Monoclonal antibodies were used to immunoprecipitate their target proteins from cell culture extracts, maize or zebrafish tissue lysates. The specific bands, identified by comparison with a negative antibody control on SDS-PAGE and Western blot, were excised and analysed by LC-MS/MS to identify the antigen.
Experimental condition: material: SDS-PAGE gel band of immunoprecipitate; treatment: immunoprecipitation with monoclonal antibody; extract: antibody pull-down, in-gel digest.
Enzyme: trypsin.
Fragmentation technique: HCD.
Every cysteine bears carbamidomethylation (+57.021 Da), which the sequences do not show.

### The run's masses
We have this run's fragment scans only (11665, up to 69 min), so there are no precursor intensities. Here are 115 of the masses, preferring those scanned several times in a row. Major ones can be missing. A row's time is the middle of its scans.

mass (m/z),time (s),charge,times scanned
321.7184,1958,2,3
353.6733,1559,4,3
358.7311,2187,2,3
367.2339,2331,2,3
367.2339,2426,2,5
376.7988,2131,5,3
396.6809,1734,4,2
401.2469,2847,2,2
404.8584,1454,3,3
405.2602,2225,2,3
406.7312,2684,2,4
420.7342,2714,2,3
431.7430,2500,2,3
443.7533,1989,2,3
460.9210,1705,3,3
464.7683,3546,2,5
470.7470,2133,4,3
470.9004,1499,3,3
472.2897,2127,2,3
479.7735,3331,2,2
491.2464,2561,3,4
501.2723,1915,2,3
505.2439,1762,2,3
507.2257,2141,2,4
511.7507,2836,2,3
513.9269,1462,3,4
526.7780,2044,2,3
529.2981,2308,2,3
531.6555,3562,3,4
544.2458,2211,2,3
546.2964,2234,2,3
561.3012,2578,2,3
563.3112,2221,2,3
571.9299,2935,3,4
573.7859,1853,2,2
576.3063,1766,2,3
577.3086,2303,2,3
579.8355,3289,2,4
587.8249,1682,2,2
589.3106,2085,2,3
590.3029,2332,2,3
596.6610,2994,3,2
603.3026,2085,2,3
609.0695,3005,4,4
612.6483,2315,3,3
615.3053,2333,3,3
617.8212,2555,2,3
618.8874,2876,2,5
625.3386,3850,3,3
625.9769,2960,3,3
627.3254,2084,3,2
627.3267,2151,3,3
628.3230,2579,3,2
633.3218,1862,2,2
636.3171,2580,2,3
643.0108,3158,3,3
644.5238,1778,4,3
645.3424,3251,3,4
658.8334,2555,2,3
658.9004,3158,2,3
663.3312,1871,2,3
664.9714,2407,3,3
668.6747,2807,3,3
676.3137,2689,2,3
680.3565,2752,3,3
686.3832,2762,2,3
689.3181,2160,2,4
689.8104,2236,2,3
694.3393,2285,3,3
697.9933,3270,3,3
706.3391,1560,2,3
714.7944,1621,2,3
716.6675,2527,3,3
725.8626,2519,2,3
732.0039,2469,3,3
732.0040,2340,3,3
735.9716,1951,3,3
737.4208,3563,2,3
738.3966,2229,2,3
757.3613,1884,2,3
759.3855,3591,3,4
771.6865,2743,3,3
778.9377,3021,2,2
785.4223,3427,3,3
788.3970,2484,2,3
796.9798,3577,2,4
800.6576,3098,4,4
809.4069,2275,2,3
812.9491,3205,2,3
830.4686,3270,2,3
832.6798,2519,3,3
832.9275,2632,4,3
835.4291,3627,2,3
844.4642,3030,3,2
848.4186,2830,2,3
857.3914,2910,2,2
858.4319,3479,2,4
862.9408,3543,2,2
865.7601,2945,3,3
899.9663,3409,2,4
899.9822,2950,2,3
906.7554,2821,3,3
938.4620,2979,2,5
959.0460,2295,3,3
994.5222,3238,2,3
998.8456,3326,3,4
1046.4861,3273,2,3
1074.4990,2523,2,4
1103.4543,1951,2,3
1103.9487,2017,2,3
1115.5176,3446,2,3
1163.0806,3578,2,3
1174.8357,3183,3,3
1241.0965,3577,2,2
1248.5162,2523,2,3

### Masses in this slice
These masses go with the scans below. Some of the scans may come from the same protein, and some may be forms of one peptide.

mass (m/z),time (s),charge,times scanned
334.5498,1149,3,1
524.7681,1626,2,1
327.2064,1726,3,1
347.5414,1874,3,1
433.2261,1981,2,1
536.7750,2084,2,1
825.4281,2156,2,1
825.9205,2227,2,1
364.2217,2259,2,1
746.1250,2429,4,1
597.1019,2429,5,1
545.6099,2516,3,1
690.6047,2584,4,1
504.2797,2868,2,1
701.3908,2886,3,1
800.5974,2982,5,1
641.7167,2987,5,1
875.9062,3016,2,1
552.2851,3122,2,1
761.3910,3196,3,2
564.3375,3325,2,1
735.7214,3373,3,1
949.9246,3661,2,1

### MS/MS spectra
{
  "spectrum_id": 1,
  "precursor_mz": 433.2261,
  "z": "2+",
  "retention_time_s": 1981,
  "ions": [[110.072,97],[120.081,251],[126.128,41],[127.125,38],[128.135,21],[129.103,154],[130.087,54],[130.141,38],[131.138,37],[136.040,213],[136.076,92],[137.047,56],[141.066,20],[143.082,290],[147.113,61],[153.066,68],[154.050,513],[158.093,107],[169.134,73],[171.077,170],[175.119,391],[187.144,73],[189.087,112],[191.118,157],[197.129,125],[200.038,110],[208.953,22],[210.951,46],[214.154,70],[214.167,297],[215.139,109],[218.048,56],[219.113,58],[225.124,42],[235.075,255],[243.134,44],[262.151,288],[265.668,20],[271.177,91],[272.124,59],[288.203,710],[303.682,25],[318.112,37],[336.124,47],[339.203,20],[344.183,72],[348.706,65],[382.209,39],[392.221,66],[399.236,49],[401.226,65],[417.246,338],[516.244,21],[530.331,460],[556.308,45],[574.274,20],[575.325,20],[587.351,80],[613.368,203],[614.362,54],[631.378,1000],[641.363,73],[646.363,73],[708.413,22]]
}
Peak assignments: y1 +R (175.119) | y2 +I (288.203) | y3 +E (417.246) | y4 +I (530.331) | y4++ (265.668) | y5 +T (631.378) | b2 +SM(ox) (235.075) | b3 +T (336.124) | y1-NH3 (158.093) | y2-NH3 (271.177) | y3-H2O (399.236) | y5-H2O (613.368) | b2-CH4SO (171.077) | b3-CH4SO (272.124) | b3-H2O (318.112) | precursor-CH4SO++ (401.226) | int TI-CO (187.144) | int TI-H2O (197.129) | int TI (215.139) | int IE-H2O (225.124) | int IE (243.134) | int TIE (344.183)
Top candidate: SM(ox)TIEIR
Assignment confidence: tentative, 50%
Runners-up: SM(ox)TLEIR - tentative, 50%

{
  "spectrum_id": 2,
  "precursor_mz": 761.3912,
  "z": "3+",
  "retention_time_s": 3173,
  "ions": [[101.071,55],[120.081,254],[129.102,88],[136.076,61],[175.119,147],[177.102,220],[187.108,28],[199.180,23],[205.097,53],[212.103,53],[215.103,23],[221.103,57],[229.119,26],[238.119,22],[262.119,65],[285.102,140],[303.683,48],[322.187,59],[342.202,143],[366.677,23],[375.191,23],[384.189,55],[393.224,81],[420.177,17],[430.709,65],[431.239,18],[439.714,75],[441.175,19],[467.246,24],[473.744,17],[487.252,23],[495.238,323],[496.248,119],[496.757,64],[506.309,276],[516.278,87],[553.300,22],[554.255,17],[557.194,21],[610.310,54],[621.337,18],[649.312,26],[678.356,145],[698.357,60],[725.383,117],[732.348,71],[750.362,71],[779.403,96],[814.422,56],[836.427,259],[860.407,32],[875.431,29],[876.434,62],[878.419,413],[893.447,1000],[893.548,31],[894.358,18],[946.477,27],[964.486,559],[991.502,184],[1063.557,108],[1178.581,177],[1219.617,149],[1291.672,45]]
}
Peak assignments: y1 +R (175.119) | y2 +F (322.187) | y3 +A (393.224) | y4 +I (506.309) | y5 +D (621.337) | y6 +G (678.356) | y7 +T (779.403) | y8 +G (836.427) | y9 +G (893.447) | y10 +A (964.486) | y11 +V (1063.557) | y12 +D (1178.581) | y13 +L (1291.672) | b2 +M(ox)H (285.102) | b4 +PL (495.238) | b6 +PG (649.312) | b7 +T (750.362) | b8 +Q (878.419) | b8++ (439.714) | b9 +L (991.502) | b11 +LD (1219.617) | b11++ (610.310) | y9-H2O (875.431) | y10-H2O (946.477) | y10-H2O++ (473.744) | b2-CH4SO (221.103) | b4-CH4SO (431.239) | b7-H2O (732.348) | b7-H2O++ (366.677) | b8-CH4SO (814.422) | b8-H2O (860.407) | b8-H2O++ (430.709) | b9-H2O++ (487.252) | a4 (467.246) | int DV-CO (187.108) | int DV (215.103) | int LD (229.119) | int LLD (342.202) | int PGTQ (384.189) | immonium Q (101.071) | immonium F (120.081)
Top candidate: M(ox)HPLPGTQLLDVAGGTGDIAFR
Assignment confidence: confident, 99%

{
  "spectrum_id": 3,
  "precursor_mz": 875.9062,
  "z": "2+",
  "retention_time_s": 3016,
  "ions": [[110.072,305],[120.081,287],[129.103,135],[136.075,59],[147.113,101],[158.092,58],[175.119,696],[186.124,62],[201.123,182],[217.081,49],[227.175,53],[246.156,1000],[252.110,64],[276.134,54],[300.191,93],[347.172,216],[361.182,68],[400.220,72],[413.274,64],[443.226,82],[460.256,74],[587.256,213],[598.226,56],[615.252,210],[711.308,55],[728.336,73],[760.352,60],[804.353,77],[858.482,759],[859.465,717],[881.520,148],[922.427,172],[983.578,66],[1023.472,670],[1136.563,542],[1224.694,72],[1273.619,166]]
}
Peak assignments: y1 +R (175.119) | y2 +A (246.156) | y3 +D (361.182) | y7 (922.427) | y8 +T (1023.472) | y9 +L (1136.563) | y10 +H (1273.619) | b2 +DT (217.081) | b5 +FNH (615.252) | b6 +L (728.336) | y1-NH3 (158.092) | y6-NH3 (804.353) | b5-NH3 (598.226) | b6-NH3 (711.308) | a5 (587.256) | int NH (252.110) | immonium H (110.072) | immonium F (120.081)
Top candidate: DTFNHLTTW(diox)LEDAR
Assignment confidence: fairly confident, 85%
Runners-up: other - doubtful, 15%

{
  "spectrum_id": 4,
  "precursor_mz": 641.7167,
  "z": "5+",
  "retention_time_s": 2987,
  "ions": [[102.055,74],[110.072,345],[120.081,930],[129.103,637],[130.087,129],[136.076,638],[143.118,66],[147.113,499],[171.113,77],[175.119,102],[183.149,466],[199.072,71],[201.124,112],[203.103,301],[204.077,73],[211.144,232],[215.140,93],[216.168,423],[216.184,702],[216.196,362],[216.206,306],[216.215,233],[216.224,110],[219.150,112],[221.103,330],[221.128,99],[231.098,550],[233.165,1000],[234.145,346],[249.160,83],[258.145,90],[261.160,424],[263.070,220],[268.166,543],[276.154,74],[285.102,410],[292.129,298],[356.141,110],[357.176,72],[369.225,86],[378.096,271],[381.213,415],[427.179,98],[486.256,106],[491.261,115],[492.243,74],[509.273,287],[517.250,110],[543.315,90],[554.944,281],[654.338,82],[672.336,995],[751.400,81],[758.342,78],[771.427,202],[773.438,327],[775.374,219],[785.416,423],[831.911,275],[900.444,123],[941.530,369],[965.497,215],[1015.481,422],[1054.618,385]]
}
Peak assignments: y1 +K (147.113) | y2 +S (234.145) | y3 +F (381.213) | y4 +Q (509.273) | y5 +Y (672.336) | y6 +I (785.416) | y7 +D (900.444) | y8 +D (1015.481) | b2 +M(ox)H (285.102) | b3 +A (356.141) | b4 +A (427.179) | b14++ (775.374) | b14+++ (517.250) | b15++ +L (831.911) | b15+++ (554.944) | b18++ +PLG (965.497) | y1-H2O (129.103) | y1-NH3 (130.087) | y4-H2O (491.261) | y4-NH3 (492.243) | b2-CH4SO (221.103) | int LG-CO (143.118) | int LG (171.113) | int LP-CO (183.149) | int LP (211.144) | int M(ox)D (263.070) | int PLG (268.166) | int YQ (292.129) | int QDL (357.176) | int M(ox)DD (378.096) | immonium H (110.072) | immonium F (120.081) | immonium Y (136.076)
Top candidate: M(ox)HAAYIRPGGVHQDLPLGLM(ox)DDIYQFSK
Assignment confidence: confident, 99%

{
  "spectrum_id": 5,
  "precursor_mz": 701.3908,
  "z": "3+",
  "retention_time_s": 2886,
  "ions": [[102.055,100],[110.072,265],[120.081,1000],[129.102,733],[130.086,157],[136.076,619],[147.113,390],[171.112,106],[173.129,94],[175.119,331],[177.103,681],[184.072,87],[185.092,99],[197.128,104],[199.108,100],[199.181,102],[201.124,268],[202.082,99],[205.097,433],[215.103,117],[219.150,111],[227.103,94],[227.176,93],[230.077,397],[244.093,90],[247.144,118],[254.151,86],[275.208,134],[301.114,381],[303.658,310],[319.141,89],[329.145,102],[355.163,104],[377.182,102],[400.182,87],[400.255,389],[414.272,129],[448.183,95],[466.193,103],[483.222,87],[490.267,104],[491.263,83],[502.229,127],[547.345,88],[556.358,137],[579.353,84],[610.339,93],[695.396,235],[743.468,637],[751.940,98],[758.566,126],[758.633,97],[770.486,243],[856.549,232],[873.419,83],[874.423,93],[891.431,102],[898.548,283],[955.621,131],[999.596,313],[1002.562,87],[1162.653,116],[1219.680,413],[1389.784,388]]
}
Peak assignments: no ion series assigned
Top candidate: unassigned
Several fragments fit a peptide of similar m/z: FGNEVIPVTVTVK/2 at m/z 701.90, with y1 (147.113) | b2 (205.097) | b3 (319.141) | b4 (448.183) | y5 (547.345) | y7 (743.468) | y8 (856.549) | y9 (955.621)

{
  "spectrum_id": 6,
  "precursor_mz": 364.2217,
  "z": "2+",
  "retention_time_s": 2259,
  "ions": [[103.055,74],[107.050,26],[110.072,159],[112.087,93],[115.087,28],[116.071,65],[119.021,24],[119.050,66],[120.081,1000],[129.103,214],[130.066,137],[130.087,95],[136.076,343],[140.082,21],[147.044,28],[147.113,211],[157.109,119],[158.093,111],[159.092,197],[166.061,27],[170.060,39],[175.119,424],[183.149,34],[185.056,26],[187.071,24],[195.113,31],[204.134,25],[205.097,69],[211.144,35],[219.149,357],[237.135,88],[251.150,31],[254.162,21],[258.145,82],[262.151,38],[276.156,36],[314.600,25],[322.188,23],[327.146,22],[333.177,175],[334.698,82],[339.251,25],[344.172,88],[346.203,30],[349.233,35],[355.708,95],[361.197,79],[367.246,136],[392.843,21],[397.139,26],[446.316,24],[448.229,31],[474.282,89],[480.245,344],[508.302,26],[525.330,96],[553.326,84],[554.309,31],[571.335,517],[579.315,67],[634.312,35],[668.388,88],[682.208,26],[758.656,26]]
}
Peak assignments: no ion series assigned
Top candidate: unassigned

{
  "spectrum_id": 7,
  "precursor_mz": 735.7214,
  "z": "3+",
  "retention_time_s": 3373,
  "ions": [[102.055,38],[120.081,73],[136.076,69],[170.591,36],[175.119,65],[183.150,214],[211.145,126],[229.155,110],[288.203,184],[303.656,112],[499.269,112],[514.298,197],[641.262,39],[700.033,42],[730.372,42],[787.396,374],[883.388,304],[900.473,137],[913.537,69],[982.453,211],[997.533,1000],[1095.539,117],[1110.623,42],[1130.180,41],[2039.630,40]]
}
Peak assignments: y1 +R (175.119) | y2 +L (288.203) | y4 +PE (514.298) | y6 +SE (730.372) | y7 +G (787.396) | y8 +L (900.473) | y9 +P (997.533) | y9++ (499.269) | y10 +L (1110.623) | b5 (641.262) | b7 +IE (883.388) | b8 +V (982.453) | b9 +L (1095.539) | int LP-CO (183.150) | int LP (211.145) | immonium E (102.055) | immonium Y (136.076)
Top candidate: M(ox)KDSYIEVLLPLGSEPELR
Assignment confidence: confident, 99%

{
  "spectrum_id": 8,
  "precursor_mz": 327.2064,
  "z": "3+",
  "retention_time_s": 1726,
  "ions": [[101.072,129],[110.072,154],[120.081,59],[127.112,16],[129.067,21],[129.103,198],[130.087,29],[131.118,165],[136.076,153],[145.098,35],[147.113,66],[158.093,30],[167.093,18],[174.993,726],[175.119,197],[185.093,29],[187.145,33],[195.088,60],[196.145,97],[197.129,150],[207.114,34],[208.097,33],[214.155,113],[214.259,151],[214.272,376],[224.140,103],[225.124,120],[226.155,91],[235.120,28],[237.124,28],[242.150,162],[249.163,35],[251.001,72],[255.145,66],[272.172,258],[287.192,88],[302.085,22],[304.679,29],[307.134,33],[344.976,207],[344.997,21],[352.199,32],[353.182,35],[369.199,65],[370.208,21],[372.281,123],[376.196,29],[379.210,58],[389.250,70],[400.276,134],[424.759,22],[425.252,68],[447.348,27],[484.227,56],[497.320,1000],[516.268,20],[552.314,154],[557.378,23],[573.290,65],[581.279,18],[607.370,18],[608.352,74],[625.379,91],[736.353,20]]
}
Peak assignments: y1 +R (175.119) | y2 +P (272.172) | y4 +PK (497.320) | y4++ (249.163) | y5 +Q (625.379) | b2 +LQ (242.150) | y1-NH3 (158.093) | y2-NH3 (255.145) | y5-NH3 (608.352) | y5-NH3++ (304.679) | y7-NH3++ (425.252) | b2-H2O (224.140) | b2-NH3 (225.124) | a2 (214.155) | int QLQ (370.208) | immonium Q (101.072)
Top candidate: LQLQPKPR
Assignment confidence: confident, 99%

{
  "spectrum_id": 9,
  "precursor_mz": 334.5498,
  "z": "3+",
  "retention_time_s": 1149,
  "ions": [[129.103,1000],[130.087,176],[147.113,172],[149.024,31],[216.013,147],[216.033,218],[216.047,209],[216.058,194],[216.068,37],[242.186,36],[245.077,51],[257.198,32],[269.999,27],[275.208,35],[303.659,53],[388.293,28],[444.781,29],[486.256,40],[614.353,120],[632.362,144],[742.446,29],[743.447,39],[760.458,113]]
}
Peak assignments: no ion series assigned
Top candidate: no peptide assigned

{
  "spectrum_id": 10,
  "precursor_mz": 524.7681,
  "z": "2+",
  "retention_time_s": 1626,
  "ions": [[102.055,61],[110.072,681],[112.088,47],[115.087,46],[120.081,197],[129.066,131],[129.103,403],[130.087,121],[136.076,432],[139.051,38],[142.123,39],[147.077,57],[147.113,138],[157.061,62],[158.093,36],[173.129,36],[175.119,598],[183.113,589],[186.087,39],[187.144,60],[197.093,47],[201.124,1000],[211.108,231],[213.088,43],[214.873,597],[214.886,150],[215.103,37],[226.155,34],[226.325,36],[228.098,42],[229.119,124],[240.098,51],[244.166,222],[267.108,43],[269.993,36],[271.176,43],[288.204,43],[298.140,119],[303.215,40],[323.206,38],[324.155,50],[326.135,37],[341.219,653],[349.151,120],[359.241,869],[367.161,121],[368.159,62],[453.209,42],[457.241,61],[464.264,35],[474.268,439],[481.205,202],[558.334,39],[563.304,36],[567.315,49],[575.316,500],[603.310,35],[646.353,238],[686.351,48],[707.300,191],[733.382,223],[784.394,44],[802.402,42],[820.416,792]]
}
Peak assignments: y1 +R (175.119) | y2 +L (288.204) | y3 +A (359.241) | y4 +N(deam) (474.268) | y5 +T (575.316) | y6 +A (646.353) | y7 +S (733.382) | y8 +S (820.416) | b2 +EV (229.119) | y1-NH3 (158.093) | y2-NH3 (271.176) | y4-NH3 (457.241) | y8-H2O (802.402) | b2-H2O (211.108) | b3-H2O (298.140) | a1 (102.055) | a2 (201.124) | immonium R-NH3 (112.088)
Top candidate: EVSSATN(deam)ALR
Assignment confidence: confident, 99%

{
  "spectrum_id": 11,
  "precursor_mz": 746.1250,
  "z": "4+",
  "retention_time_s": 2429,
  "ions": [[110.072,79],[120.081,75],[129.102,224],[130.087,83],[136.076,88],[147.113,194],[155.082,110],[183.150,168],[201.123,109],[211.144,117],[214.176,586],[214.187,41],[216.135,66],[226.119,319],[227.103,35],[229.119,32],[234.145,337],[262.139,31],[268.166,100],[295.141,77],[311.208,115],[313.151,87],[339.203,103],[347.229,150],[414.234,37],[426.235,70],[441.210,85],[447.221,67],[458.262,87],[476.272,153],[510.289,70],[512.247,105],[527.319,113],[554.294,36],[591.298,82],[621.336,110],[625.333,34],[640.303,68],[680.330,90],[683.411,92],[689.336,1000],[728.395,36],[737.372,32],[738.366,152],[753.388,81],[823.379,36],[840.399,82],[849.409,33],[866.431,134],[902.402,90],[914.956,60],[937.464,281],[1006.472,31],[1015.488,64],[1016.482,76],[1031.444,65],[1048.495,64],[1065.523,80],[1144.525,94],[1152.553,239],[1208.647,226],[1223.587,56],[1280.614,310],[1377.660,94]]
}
Peak assignments: y5 (621.336) | y10 (1208.647) | b4 (510.289) | b7 +TDN (840.399) | b8 +P (937.464) | b8+++ (313.151) | b7-NH3 (823.379) | b9-H2O (1006.472) | immonium H (110.072) | immonium F (120.081)
Top candidate: KPFHTDNPSIQGQWHPFTNKPTTFR
Assignment confidence: tentative, 60%
Runners-up: other - tentative, 40%

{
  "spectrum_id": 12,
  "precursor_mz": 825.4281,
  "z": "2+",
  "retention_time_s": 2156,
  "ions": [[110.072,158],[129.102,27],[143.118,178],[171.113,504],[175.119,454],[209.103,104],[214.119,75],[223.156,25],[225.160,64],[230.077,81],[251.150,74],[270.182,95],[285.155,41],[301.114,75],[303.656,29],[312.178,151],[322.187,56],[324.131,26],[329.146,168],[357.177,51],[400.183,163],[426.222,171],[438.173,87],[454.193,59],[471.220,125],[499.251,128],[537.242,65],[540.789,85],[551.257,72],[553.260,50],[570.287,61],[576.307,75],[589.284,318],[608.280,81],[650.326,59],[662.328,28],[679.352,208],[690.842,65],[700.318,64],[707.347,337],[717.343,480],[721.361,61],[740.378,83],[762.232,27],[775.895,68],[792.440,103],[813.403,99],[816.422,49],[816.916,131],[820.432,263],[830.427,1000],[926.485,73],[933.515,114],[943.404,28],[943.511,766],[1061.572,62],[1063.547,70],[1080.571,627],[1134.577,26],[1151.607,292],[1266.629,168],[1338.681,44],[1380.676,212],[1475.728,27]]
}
Peak assignments: y1 +R (175.119) | y2 +H (312.178) | y3 +N (426.222) | y4 +Y (589.284) | y5 +Q (717.343) | y6 +L (830.427) | y7 +L (943.511) | y8 +H (1080.571) | y8++ (540.789) | y9 +A (1151.607) | y9++ (576.307) | y10 +D (1266.629) | y11 +N (1380.676) | y11++ (690.842) | y12++ +V (740.378) | y13++ +A (775.895) | b2 +VA (171.113) | b3 +V (270.182) | b5 +ND (499.251) | b6 +A (570.287) | b7 +H (707.347) | b8 +L (820.432) | b9 +L (933.515) | b10 +Q (1061.572) | b12 +YN (1338.681) | b13 +H (1475.728) | y5-NH3 (700.318) | y6-NH3 (813.403) | y7-NH3 (926.485) | y8-NH3 (1063.547) | y9-NH3 (1134.577) | b6-NH3 (553.260) | a2 (143.118) | a7 (679.352) | a8 (792.440) | precursor-H2O++ (816.422) | precursor-NH3++ (816.916) | int AH (209.103) | int VN (214.119) | int HL-CO (223.156) | int ND (230.077) | int HL (251.150) | int AVN (285.155) | int NDA (301.114) | int AHL (322.187) | int DAH (324.131) | int VND (329.146) | int AVND (400.183) | int NDAH (438.173) | immonium H (110.072)
Top candidate: VAVNDAHLLQYNHR
Assignment confidence: confident, 99%

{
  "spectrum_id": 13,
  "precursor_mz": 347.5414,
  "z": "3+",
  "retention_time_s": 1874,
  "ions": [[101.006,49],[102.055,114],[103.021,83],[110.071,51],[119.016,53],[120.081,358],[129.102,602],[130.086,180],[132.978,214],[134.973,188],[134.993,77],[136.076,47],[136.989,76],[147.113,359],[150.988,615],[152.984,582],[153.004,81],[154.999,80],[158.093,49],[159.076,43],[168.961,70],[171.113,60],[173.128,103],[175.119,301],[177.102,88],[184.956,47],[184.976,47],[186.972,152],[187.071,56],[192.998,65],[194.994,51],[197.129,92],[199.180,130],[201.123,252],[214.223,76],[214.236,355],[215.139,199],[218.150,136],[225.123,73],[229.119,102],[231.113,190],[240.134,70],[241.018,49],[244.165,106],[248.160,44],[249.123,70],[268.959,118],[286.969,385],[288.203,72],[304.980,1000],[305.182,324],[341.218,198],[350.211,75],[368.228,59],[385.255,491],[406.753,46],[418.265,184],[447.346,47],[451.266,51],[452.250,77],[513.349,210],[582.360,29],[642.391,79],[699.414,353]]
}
Peak assignments: y1 +R (175.119) | y2 +L (288.203) | y3 +P (385.255) | y4 +K (513.349) | y5 +E (642.391) | y6 +G (699.414) | y6++ (350.211) | y7++ +L (406.753) | b2 +VE (229.119) | y1-NH3 (158.093) | y3-NH3 (368.228) | a2 (201.123) | immonium E (102.055)
Top candidate: VELGEKPLR
Assignment confidence: confident, 99%

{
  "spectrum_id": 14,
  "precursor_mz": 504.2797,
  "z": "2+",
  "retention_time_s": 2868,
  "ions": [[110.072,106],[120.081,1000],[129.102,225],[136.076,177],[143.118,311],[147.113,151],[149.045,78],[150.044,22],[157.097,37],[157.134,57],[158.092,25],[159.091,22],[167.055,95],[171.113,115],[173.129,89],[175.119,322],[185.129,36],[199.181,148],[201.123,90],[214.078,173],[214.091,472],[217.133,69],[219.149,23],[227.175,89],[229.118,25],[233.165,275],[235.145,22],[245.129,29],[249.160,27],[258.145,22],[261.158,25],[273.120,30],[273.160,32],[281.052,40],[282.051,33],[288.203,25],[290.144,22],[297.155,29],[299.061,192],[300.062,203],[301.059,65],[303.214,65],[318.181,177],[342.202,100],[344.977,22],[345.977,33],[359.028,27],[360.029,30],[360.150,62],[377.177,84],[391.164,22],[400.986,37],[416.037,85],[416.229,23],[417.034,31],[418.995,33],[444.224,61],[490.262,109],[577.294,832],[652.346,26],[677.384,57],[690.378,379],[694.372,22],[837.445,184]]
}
Peak assignments: y1 +R (175.119) | y2 +D (290.144) | y3 +S (377.177) | y4 +I (490.262) | y5 +S (577.294) | y6 +I (690.378) | y7 +F (837.445) | b2 +GL (171.113) | b3 +F (318.181) | y1-NH3 (158.092) | y2-NH3 (273.120) | y3-NH3 (360.150) | a2 (143.118) | int IS-CO (173.129) | int IS (201.123) | int LF-CO (233.165) | int LF (261.158) | immonium F (120.081)
Top candidate: GLFISISDR
Assignment confidence: confident, 99%

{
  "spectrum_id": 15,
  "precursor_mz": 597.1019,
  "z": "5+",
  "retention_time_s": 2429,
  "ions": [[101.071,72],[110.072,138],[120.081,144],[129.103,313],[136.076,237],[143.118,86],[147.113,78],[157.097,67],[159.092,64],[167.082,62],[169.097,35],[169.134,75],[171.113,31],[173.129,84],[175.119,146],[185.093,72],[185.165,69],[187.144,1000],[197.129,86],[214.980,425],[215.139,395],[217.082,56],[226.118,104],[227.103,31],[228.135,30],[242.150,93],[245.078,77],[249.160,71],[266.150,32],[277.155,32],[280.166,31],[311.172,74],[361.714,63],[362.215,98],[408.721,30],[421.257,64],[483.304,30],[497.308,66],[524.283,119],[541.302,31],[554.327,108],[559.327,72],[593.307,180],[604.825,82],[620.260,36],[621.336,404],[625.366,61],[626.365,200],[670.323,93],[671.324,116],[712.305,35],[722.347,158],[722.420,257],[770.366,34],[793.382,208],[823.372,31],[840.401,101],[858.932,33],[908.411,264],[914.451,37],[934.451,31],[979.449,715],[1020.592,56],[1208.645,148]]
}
Peak assignments: y1 +R (175.119) | y4 +TTF (524.283) | y5 +P (621.336) | y5++ (311.172) | y10 (1208.645) | y10++ (604.825) | y14++ (858.932) | b7 (840.401) | y15-NH3++ (914.451) | b7-NH3 (823.372) | immonium Q (101.071) | immonium H (110.072) | immonium F (120.081) | immonium W (159.092)
Top candidate: KPFHTDNPSIQGQWHPFTNKPTTFR
Assignment confidence: fairly confident, 90%
Probably mixed in: M(ox)EKPPAPPSLPAGPPGVK/3 at m/z 595.99, with y1 (147.113) | y5 (497.308) | y6 (554.327) | y7 (625.366) | b6 (670.323) | y8 (722.420)

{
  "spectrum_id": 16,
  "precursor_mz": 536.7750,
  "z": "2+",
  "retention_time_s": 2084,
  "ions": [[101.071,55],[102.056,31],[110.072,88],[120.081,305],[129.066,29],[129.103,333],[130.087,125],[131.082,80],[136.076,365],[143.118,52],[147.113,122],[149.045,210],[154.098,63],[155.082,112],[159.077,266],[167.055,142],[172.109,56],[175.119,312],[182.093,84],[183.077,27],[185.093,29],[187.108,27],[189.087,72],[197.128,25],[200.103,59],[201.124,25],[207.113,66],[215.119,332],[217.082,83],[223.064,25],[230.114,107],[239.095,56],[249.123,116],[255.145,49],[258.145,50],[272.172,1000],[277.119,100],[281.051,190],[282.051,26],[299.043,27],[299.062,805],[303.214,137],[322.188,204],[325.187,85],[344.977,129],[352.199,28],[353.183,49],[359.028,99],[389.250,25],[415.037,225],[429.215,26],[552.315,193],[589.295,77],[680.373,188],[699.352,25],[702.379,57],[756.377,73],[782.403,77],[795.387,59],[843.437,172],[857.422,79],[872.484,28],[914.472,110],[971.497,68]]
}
Peak assignments: y1 +R (175.119) | y3 +TI (389.250) | y4 +Y (552.315) | y5 +Q (680.373) | y6 +Y (843.437) | y7 +A (914.472) | y8 +G (971.497) | b2 +TG (159.077) | b3 +A (230.114) | a2 (131.082) | immonium Q (101.071) | immonium Y (136.076)
Top candidate: TGAYQYTIR
Assignment confidence: confident, 99%

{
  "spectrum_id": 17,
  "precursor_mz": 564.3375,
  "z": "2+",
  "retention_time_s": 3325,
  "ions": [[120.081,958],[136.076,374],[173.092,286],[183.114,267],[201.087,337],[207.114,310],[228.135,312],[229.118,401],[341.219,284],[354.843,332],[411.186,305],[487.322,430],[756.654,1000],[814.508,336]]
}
Peak assignments: y5 (487.322) | y8 +DVL (814.508) | b2 +EA (201.087) | b4-H2O (411.186) | a2 (173.092) | int GAV (228.135) | int VLGA (341.219)
Top candidate: EALDVLGAVLK
Assignment confidence: fairly confident, 85%
Runners-up: other - doubtful, 15%

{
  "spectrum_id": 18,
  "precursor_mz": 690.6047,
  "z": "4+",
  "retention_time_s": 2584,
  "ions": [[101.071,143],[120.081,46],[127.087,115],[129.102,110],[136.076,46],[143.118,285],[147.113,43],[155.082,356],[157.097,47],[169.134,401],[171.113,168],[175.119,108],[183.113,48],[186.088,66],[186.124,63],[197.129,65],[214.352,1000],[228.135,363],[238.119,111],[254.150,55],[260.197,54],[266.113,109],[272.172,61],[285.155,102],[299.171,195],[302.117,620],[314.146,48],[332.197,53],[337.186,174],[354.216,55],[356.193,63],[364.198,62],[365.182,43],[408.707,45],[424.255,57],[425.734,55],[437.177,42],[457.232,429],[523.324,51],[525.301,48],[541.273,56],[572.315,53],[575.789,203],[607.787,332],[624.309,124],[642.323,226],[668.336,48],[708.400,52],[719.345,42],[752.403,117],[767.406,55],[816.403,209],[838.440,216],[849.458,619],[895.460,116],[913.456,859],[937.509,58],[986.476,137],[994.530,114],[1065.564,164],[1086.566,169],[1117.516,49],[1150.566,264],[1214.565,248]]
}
Peak assignments: y1 +R (175.119) | y2 +P (272.172) | y5 +TQA (572.315) | y6 +M(ox) (719.345) | y7 +P (816.403) | y7++ (408.707) | y8 +P (913.456) | y8++ (457.232) | y10 +GM(ox) (1117.516) | y11 +P (1214.565) | y11++ (607.787) | b2 +AV (171.113) | b3 +Q (299.171) | b4 +G (356.193) | b7 +GGA (541.273) | b8 +T (642.323) | b10 +PV (838.440) | b11 +V (937.509) | b12 +G (994.530) | b13 +A (1065.564) | y7-CH4SO (752.403) | y8-CH4SO (849.458) | y11-CH4SO (1150.566) | y11-CH4SO++ (575.789) | b8-H2O (624.309) | a2 (143.118) | int GP-CO (127.087) | int VG-CO (129.102) | int GP (155.082) | int VG (157.097) | int PV-CO (169.134) | int QG (186.088) | int PV (197.129) | int VQ (228.135) | int GPV (254.150) | int VQG (285.155) | int PGM(ox) (302.117) | int PVVGA (424.255) | int PVVGAV (523.324) | immonium Q (101.071)
Top candidate: AVQGGGATPVVGAVQGPVPGM(ox)PPM(ox)TQAPR
Assignment confidence: confident, 99%

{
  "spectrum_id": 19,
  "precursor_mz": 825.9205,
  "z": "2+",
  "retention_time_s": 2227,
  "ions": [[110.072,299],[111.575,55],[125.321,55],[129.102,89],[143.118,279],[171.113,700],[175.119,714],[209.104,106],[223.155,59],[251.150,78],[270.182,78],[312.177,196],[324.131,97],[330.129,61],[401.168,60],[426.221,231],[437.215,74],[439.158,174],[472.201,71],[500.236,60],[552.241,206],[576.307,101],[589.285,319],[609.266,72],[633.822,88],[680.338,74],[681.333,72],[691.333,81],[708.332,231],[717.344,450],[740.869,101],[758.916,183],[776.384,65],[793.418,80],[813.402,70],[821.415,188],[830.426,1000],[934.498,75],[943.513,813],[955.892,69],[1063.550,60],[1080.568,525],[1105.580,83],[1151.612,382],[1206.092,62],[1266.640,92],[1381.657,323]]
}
Against scan 12, the neutral mass is about 0.98 Da heavier. The peaks in common include scan 12's y4, y5, y6, y7, y8, y9, y9++ and y10. Moved by the same mass: that scan's b5 to 500.236, b7 to 708.332, b8 to 821.415, b9 to 934.498, y11 to 1381.657.
Peak assignments: y1 +R (175.119) | y2 +H (312.177) | y3 +N (426.221) | y4 +Y (589.285) | y5 +Q (717.344) | y6 +L (830.426) | y7 +L (943.513) | y8 +H (1080.568) | y9 +A (1151.612) | y9++ (576.307) | y10 +D (1266.640) | y10++ (633.822) | y11 +N(deam) (1381.657) | y11++ (691.333) | y12++ +V (740.869) | y13++ +A (776.384) | b2 +VA (171.113) | b3 +V (270.182) | b5 +N(deam)D (500.236) | b7 +AH (708.332) | b8 +L (821.415) | b9 +L (934.498) | y6-NH3 (813.402) | y8-NH3 (1063.550) | a2 (143.118) | a7 (680.338) | a8 (793.418) | int AH (209.104) | int HL-CO (223.155) | int HL (251.150) | int DAH (324.131) | int VN(deam)D (330.129) | int AVN(deam)D (401.168) | int DAHL (437.215) | int N(deam)DAH (439.158) | immonium H (110.072)
Top candidate: VAVN(deam)DAHLLQYNHR
Assignment confidence: confident, 99%

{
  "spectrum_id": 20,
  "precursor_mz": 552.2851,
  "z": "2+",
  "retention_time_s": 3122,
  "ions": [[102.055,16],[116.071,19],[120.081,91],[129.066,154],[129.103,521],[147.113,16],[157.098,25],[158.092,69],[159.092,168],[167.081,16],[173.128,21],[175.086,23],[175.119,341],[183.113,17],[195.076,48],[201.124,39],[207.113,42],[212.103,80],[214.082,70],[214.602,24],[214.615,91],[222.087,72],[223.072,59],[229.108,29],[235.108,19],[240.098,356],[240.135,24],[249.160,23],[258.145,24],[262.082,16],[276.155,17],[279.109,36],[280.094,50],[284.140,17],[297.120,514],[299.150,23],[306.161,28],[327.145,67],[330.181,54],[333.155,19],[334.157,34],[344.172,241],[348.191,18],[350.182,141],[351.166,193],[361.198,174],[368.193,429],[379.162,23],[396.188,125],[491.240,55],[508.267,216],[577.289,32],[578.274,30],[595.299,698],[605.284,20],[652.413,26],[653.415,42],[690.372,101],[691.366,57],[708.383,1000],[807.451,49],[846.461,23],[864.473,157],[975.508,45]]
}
Peak assignments: y1 +R (175.119) | y4 +MAN (491.240) | y5 +N (605.284) | y7 +LK (846.461) | y8 +E (975.508) | y1-NH3 (158.092) | b2-H2O (240.098) | immonium E (102.055)
Top candidate: QELKNMANR
Assignment confidence: leaning, 70%
Runners-up: other - doubtful, 30%

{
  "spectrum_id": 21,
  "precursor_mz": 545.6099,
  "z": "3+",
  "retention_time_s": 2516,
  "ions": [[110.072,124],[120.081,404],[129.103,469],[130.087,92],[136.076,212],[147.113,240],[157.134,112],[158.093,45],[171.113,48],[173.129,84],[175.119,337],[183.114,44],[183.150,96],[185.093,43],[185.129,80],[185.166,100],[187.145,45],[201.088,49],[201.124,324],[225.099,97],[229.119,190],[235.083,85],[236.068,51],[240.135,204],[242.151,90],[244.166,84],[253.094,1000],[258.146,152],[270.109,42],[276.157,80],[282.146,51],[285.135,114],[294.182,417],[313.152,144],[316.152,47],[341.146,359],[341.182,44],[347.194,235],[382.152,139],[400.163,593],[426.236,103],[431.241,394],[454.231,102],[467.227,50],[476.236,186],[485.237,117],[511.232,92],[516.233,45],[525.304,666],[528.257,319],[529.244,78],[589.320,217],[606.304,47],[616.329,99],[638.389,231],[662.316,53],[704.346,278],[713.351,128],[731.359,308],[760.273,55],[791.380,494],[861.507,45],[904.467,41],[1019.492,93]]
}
Peak assignments: y1 +K (147.113) | y2 +E (276.157) | y3 +A (347.194) | y4 +E (476.236) | y5 +L (589.320) | y6 +D (704.346) | y7 +S (791.380) | y8 +L (904.467) | y9 +D (1019.492) | b2 +EK (258.146) | b6 (616.329) | b7 +D (731.359) | y1-H2O (129.103) | y1-NH3 (130.087) | b2-H2O (240.135) | b5-H2O (485.237) | b7-H2O (713.351) | int DLS (316.152)
Top candidate: EKGSTLDLSDLEAEK
Assignment confidence: confident, 99%

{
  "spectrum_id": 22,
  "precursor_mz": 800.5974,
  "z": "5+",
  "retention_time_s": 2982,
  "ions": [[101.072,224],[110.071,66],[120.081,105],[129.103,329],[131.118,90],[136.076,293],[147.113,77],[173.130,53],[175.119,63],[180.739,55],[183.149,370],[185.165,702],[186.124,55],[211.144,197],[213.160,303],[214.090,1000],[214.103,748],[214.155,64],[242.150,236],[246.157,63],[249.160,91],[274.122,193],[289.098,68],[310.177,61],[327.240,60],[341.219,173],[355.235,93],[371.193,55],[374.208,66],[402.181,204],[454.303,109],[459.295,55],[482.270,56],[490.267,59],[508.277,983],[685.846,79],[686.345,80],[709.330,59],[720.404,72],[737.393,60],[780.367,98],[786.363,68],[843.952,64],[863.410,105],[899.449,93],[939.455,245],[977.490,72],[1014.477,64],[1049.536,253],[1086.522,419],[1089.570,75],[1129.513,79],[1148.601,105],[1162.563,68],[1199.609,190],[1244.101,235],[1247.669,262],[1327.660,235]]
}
Peak assignments: y1 +K (147.113) | y2 +Y (310.177) | y4 +PT (508.277) | y6 +YD (786.363) | y7 +I (899.449) | y8 +D (1014.477) | y9 +D (1129.513) | y11++ +IK (685.846) | y19++ (1162.563) | y20++ +Y (1244.101) | b2 +VL (213.160) | b3 +Q (341.219) | y1-H2O (129.103) | y4-H2O (490.267) | a2 (185.165) | int PLY (374.208) | int DIRP (482.270) | immonium Q (101.072) | immonium Y (136.076) | y11++ iso1 (686.345)
Top candidate: VLQNGGDKLETM(ox)PLYLEDDIRPDIKDDIYDPTYK
Assignment confidence: fairly confident, 90%

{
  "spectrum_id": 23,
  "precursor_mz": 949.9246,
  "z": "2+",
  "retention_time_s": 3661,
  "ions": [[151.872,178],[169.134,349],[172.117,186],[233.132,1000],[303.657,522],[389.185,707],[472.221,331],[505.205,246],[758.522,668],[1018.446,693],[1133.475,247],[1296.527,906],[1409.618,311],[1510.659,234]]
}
Peak assignments: y6 (1018.446) | y7 +D (1133.475) | y8 +Y (1296.527) | y9 +L (1409.618) | y10 +T (1510.659) | b3 +M(ox)LQ (389.185) | y3-NH3 (505.205) | b4-H2O (472.221) | a2 (233.132)
Top candidate: M(ox)LQTLYDYFWW(diox)ER
Assignment confidence: doubtful, 25%
Runners-up: M(ox)LQTLYDYFW(diox)WER - doubtful, 10%; other - leaning, 65%

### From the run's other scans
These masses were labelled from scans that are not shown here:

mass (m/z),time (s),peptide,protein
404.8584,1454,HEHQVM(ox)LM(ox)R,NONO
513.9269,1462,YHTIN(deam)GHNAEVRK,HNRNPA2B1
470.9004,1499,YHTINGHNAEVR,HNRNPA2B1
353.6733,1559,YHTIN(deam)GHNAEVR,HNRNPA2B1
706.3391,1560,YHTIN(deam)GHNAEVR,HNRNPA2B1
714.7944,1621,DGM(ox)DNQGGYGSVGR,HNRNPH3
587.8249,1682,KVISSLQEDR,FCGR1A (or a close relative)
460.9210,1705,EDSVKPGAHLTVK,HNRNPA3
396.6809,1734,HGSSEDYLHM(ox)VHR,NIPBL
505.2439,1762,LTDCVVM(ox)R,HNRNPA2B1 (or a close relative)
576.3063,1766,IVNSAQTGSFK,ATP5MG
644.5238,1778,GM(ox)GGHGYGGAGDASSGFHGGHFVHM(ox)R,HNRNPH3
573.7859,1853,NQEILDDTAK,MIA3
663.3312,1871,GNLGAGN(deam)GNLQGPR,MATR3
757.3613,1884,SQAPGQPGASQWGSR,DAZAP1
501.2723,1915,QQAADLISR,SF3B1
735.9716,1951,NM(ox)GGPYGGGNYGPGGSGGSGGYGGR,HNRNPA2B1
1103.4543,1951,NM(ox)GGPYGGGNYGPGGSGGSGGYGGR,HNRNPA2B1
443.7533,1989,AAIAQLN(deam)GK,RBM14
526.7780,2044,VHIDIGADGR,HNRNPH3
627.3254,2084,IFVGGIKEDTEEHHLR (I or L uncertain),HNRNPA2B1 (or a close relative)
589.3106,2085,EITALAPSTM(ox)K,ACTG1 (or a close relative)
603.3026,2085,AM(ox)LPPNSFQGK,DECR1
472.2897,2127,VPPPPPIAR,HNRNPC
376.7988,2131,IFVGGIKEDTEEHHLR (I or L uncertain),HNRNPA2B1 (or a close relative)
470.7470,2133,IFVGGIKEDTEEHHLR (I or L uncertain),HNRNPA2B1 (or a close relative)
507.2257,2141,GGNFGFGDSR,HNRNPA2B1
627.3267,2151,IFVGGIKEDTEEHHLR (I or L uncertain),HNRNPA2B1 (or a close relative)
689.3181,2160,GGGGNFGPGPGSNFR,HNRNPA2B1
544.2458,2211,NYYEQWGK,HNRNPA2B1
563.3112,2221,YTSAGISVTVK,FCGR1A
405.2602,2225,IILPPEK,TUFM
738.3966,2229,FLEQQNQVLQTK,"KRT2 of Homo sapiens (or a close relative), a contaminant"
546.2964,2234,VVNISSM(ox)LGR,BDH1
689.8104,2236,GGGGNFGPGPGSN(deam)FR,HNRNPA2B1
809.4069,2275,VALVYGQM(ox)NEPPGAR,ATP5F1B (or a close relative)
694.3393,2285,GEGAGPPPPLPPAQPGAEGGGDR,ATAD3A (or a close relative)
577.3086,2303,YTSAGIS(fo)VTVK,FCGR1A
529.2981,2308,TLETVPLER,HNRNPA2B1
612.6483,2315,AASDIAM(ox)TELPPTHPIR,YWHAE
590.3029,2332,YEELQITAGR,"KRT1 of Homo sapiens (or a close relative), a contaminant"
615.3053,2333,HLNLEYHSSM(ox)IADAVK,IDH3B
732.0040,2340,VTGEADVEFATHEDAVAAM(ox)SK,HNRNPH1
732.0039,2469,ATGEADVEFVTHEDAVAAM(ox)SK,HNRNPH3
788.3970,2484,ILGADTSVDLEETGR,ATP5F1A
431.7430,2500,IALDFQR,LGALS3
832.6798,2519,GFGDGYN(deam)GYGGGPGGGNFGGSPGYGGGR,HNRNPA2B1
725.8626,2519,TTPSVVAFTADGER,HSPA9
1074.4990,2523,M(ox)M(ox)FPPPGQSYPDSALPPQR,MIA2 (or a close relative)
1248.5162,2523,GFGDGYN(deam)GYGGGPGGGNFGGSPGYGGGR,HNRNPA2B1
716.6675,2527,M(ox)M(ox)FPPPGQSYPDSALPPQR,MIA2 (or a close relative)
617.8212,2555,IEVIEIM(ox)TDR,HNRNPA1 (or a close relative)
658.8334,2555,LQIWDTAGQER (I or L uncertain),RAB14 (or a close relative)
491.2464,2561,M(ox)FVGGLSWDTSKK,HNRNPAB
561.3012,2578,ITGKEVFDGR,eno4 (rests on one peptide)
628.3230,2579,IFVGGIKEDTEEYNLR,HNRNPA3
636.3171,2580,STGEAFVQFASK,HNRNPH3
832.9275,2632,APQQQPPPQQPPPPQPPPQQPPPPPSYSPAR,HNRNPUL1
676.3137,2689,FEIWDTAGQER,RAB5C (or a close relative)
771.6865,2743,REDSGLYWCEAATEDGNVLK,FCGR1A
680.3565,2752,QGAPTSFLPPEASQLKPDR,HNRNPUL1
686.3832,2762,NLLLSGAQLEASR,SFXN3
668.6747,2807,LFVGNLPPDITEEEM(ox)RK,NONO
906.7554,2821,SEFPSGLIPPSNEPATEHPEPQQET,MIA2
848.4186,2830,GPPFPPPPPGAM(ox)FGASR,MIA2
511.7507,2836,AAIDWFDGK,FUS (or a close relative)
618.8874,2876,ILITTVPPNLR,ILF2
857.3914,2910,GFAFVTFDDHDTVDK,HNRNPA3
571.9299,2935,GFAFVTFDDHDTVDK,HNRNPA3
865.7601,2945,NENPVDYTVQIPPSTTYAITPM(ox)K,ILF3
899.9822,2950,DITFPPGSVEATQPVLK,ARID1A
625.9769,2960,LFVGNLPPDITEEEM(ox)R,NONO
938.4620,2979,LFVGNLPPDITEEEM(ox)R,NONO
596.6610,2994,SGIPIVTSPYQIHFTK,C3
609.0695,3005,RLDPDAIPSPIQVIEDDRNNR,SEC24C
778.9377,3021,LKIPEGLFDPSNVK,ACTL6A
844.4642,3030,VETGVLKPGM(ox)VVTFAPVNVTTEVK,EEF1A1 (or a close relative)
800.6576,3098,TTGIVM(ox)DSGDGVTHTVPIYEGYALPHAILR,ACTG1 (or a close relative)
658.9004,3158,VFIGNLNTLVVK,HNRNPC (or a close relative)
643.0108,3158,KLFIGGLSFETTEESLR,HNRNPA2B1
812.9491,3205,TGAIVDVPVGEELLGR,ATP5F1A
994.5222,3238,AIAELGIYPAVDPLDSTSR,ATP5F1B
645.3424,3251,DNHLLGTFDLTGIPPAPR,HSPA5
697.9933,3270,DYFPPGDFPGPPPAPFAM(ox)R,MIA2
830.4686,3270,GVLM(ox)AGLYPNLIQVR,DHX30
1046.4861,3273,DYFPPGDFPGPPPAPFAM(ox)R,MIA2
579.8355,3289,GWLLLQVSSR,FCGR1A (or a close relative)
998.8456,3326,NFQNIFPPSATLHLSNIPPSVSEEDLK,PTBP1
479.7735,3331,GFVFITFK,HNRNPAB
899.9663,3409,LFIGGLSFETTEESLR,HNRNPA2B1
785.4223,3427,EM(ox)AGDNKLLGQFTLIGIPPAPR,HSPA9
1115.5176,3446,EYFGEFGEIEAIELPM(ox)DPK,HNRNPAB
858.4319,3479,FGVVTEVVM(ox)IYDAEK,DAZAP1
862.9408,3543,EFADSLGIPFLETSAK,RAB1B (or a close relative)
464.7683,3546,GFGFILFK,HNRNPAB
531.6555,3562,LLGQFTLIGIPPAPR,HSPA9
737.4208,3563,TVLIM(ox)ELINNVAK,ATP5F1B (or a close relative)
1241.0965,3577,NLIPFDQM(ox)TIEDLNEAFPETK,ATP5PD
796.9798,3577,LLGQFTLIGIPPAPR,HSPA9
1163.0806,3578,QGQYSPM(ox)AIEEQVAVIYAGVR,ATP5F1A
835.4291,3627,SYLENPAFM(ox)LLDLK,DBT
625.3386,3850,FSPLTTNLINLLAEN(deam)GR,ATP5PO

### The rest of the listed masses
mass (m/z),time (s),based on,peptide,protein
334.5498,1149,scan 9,unknown,-
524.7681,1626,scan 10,EVSSATN(deam)ALR,SNRPA
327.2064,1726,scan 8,LQLQPKPR,HSDL2
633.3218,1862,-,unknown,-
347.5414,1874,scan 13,VELGEKPLR,ESYT1
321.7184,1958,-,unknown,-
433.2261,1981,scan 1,SM(ox)TIEIR (I or L uncertain),SDHA
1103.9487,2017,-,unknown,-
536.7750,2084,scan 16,TGAYQYTIR,NUP210
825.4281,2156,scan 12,VAVNDAHLLQYNHR,LGALS3
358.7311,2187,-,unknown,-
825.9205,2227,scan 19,VAVN(deam)DAHLLQYNHR,LGALS3
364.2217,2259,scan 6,unknown,-
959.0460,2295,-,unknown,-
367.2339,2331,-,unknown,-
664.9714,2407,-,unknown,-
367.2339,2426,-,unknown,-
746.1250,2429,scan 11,KPFHTDNPSIQGQWHPFTNKPTTFR (uncertain),"MRPL43, if the peptide is right"
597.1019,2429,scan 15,KPFHTDNPSIQGQWHPFTNKPTTFR,MRPL43
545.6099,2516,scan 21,EKGSTLDLSDLEAEK,SCD
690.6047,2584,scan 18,AVQGGGATPVVGAVQGPVPGM(ox)PPM(ox)TQAPR,SNRPA
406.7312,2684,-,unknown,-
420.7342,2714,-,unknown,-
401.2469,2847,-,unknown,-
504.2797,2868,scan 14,GLFISISDR,ME2
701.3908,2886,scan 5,unknown,-
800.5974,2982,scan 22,VLQNGGDKLETM(ox)PLYLEDDIRPDIKDDIYDPTYK,SCD
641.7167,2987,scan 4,M(ox)HAAYIRPGGVHQDLPLGLM(ox)DDIYQFSK,NDUFS2
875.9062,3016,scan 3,DTFNHLTTW(diox)LEDAR,RAB2A
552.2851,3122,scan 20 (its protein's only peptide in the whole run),QELKNMANR (uncertain),"Alpha-amylase (A0A3L6ER10), if the peptide is right (rests on one peptide)"
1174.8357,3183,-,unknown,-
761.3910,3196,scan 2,M(ox)HPLPGTQLLDVAGGTGDIAFR,COQ5
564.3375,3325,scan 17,EALDVLGAVLK,MRPS27
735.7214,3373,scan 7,M(ox)KDSYIEVLLPLGSEPELR,ACOT9
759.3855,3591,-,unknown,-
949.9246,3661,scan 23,M(ox)LQTLYDYFWW(diox)ER (only a guess),"CERS2, if the peptide is right"

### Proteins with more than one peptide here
- Scans 10 and 18: 2 peptides of U1 small nuclear ribonucleoprotein A (SNRPA, P09012, Homo sapiens). These scans cover residues 61-70 and 124-152 of its 282 residues.
- Scans 21 and 22: 2 peptides of Stearoyl-CoA desaturase (SCD, O00767, Homo sapiens). These scans cover residues 27-60 and 195-209 of its 359 residues.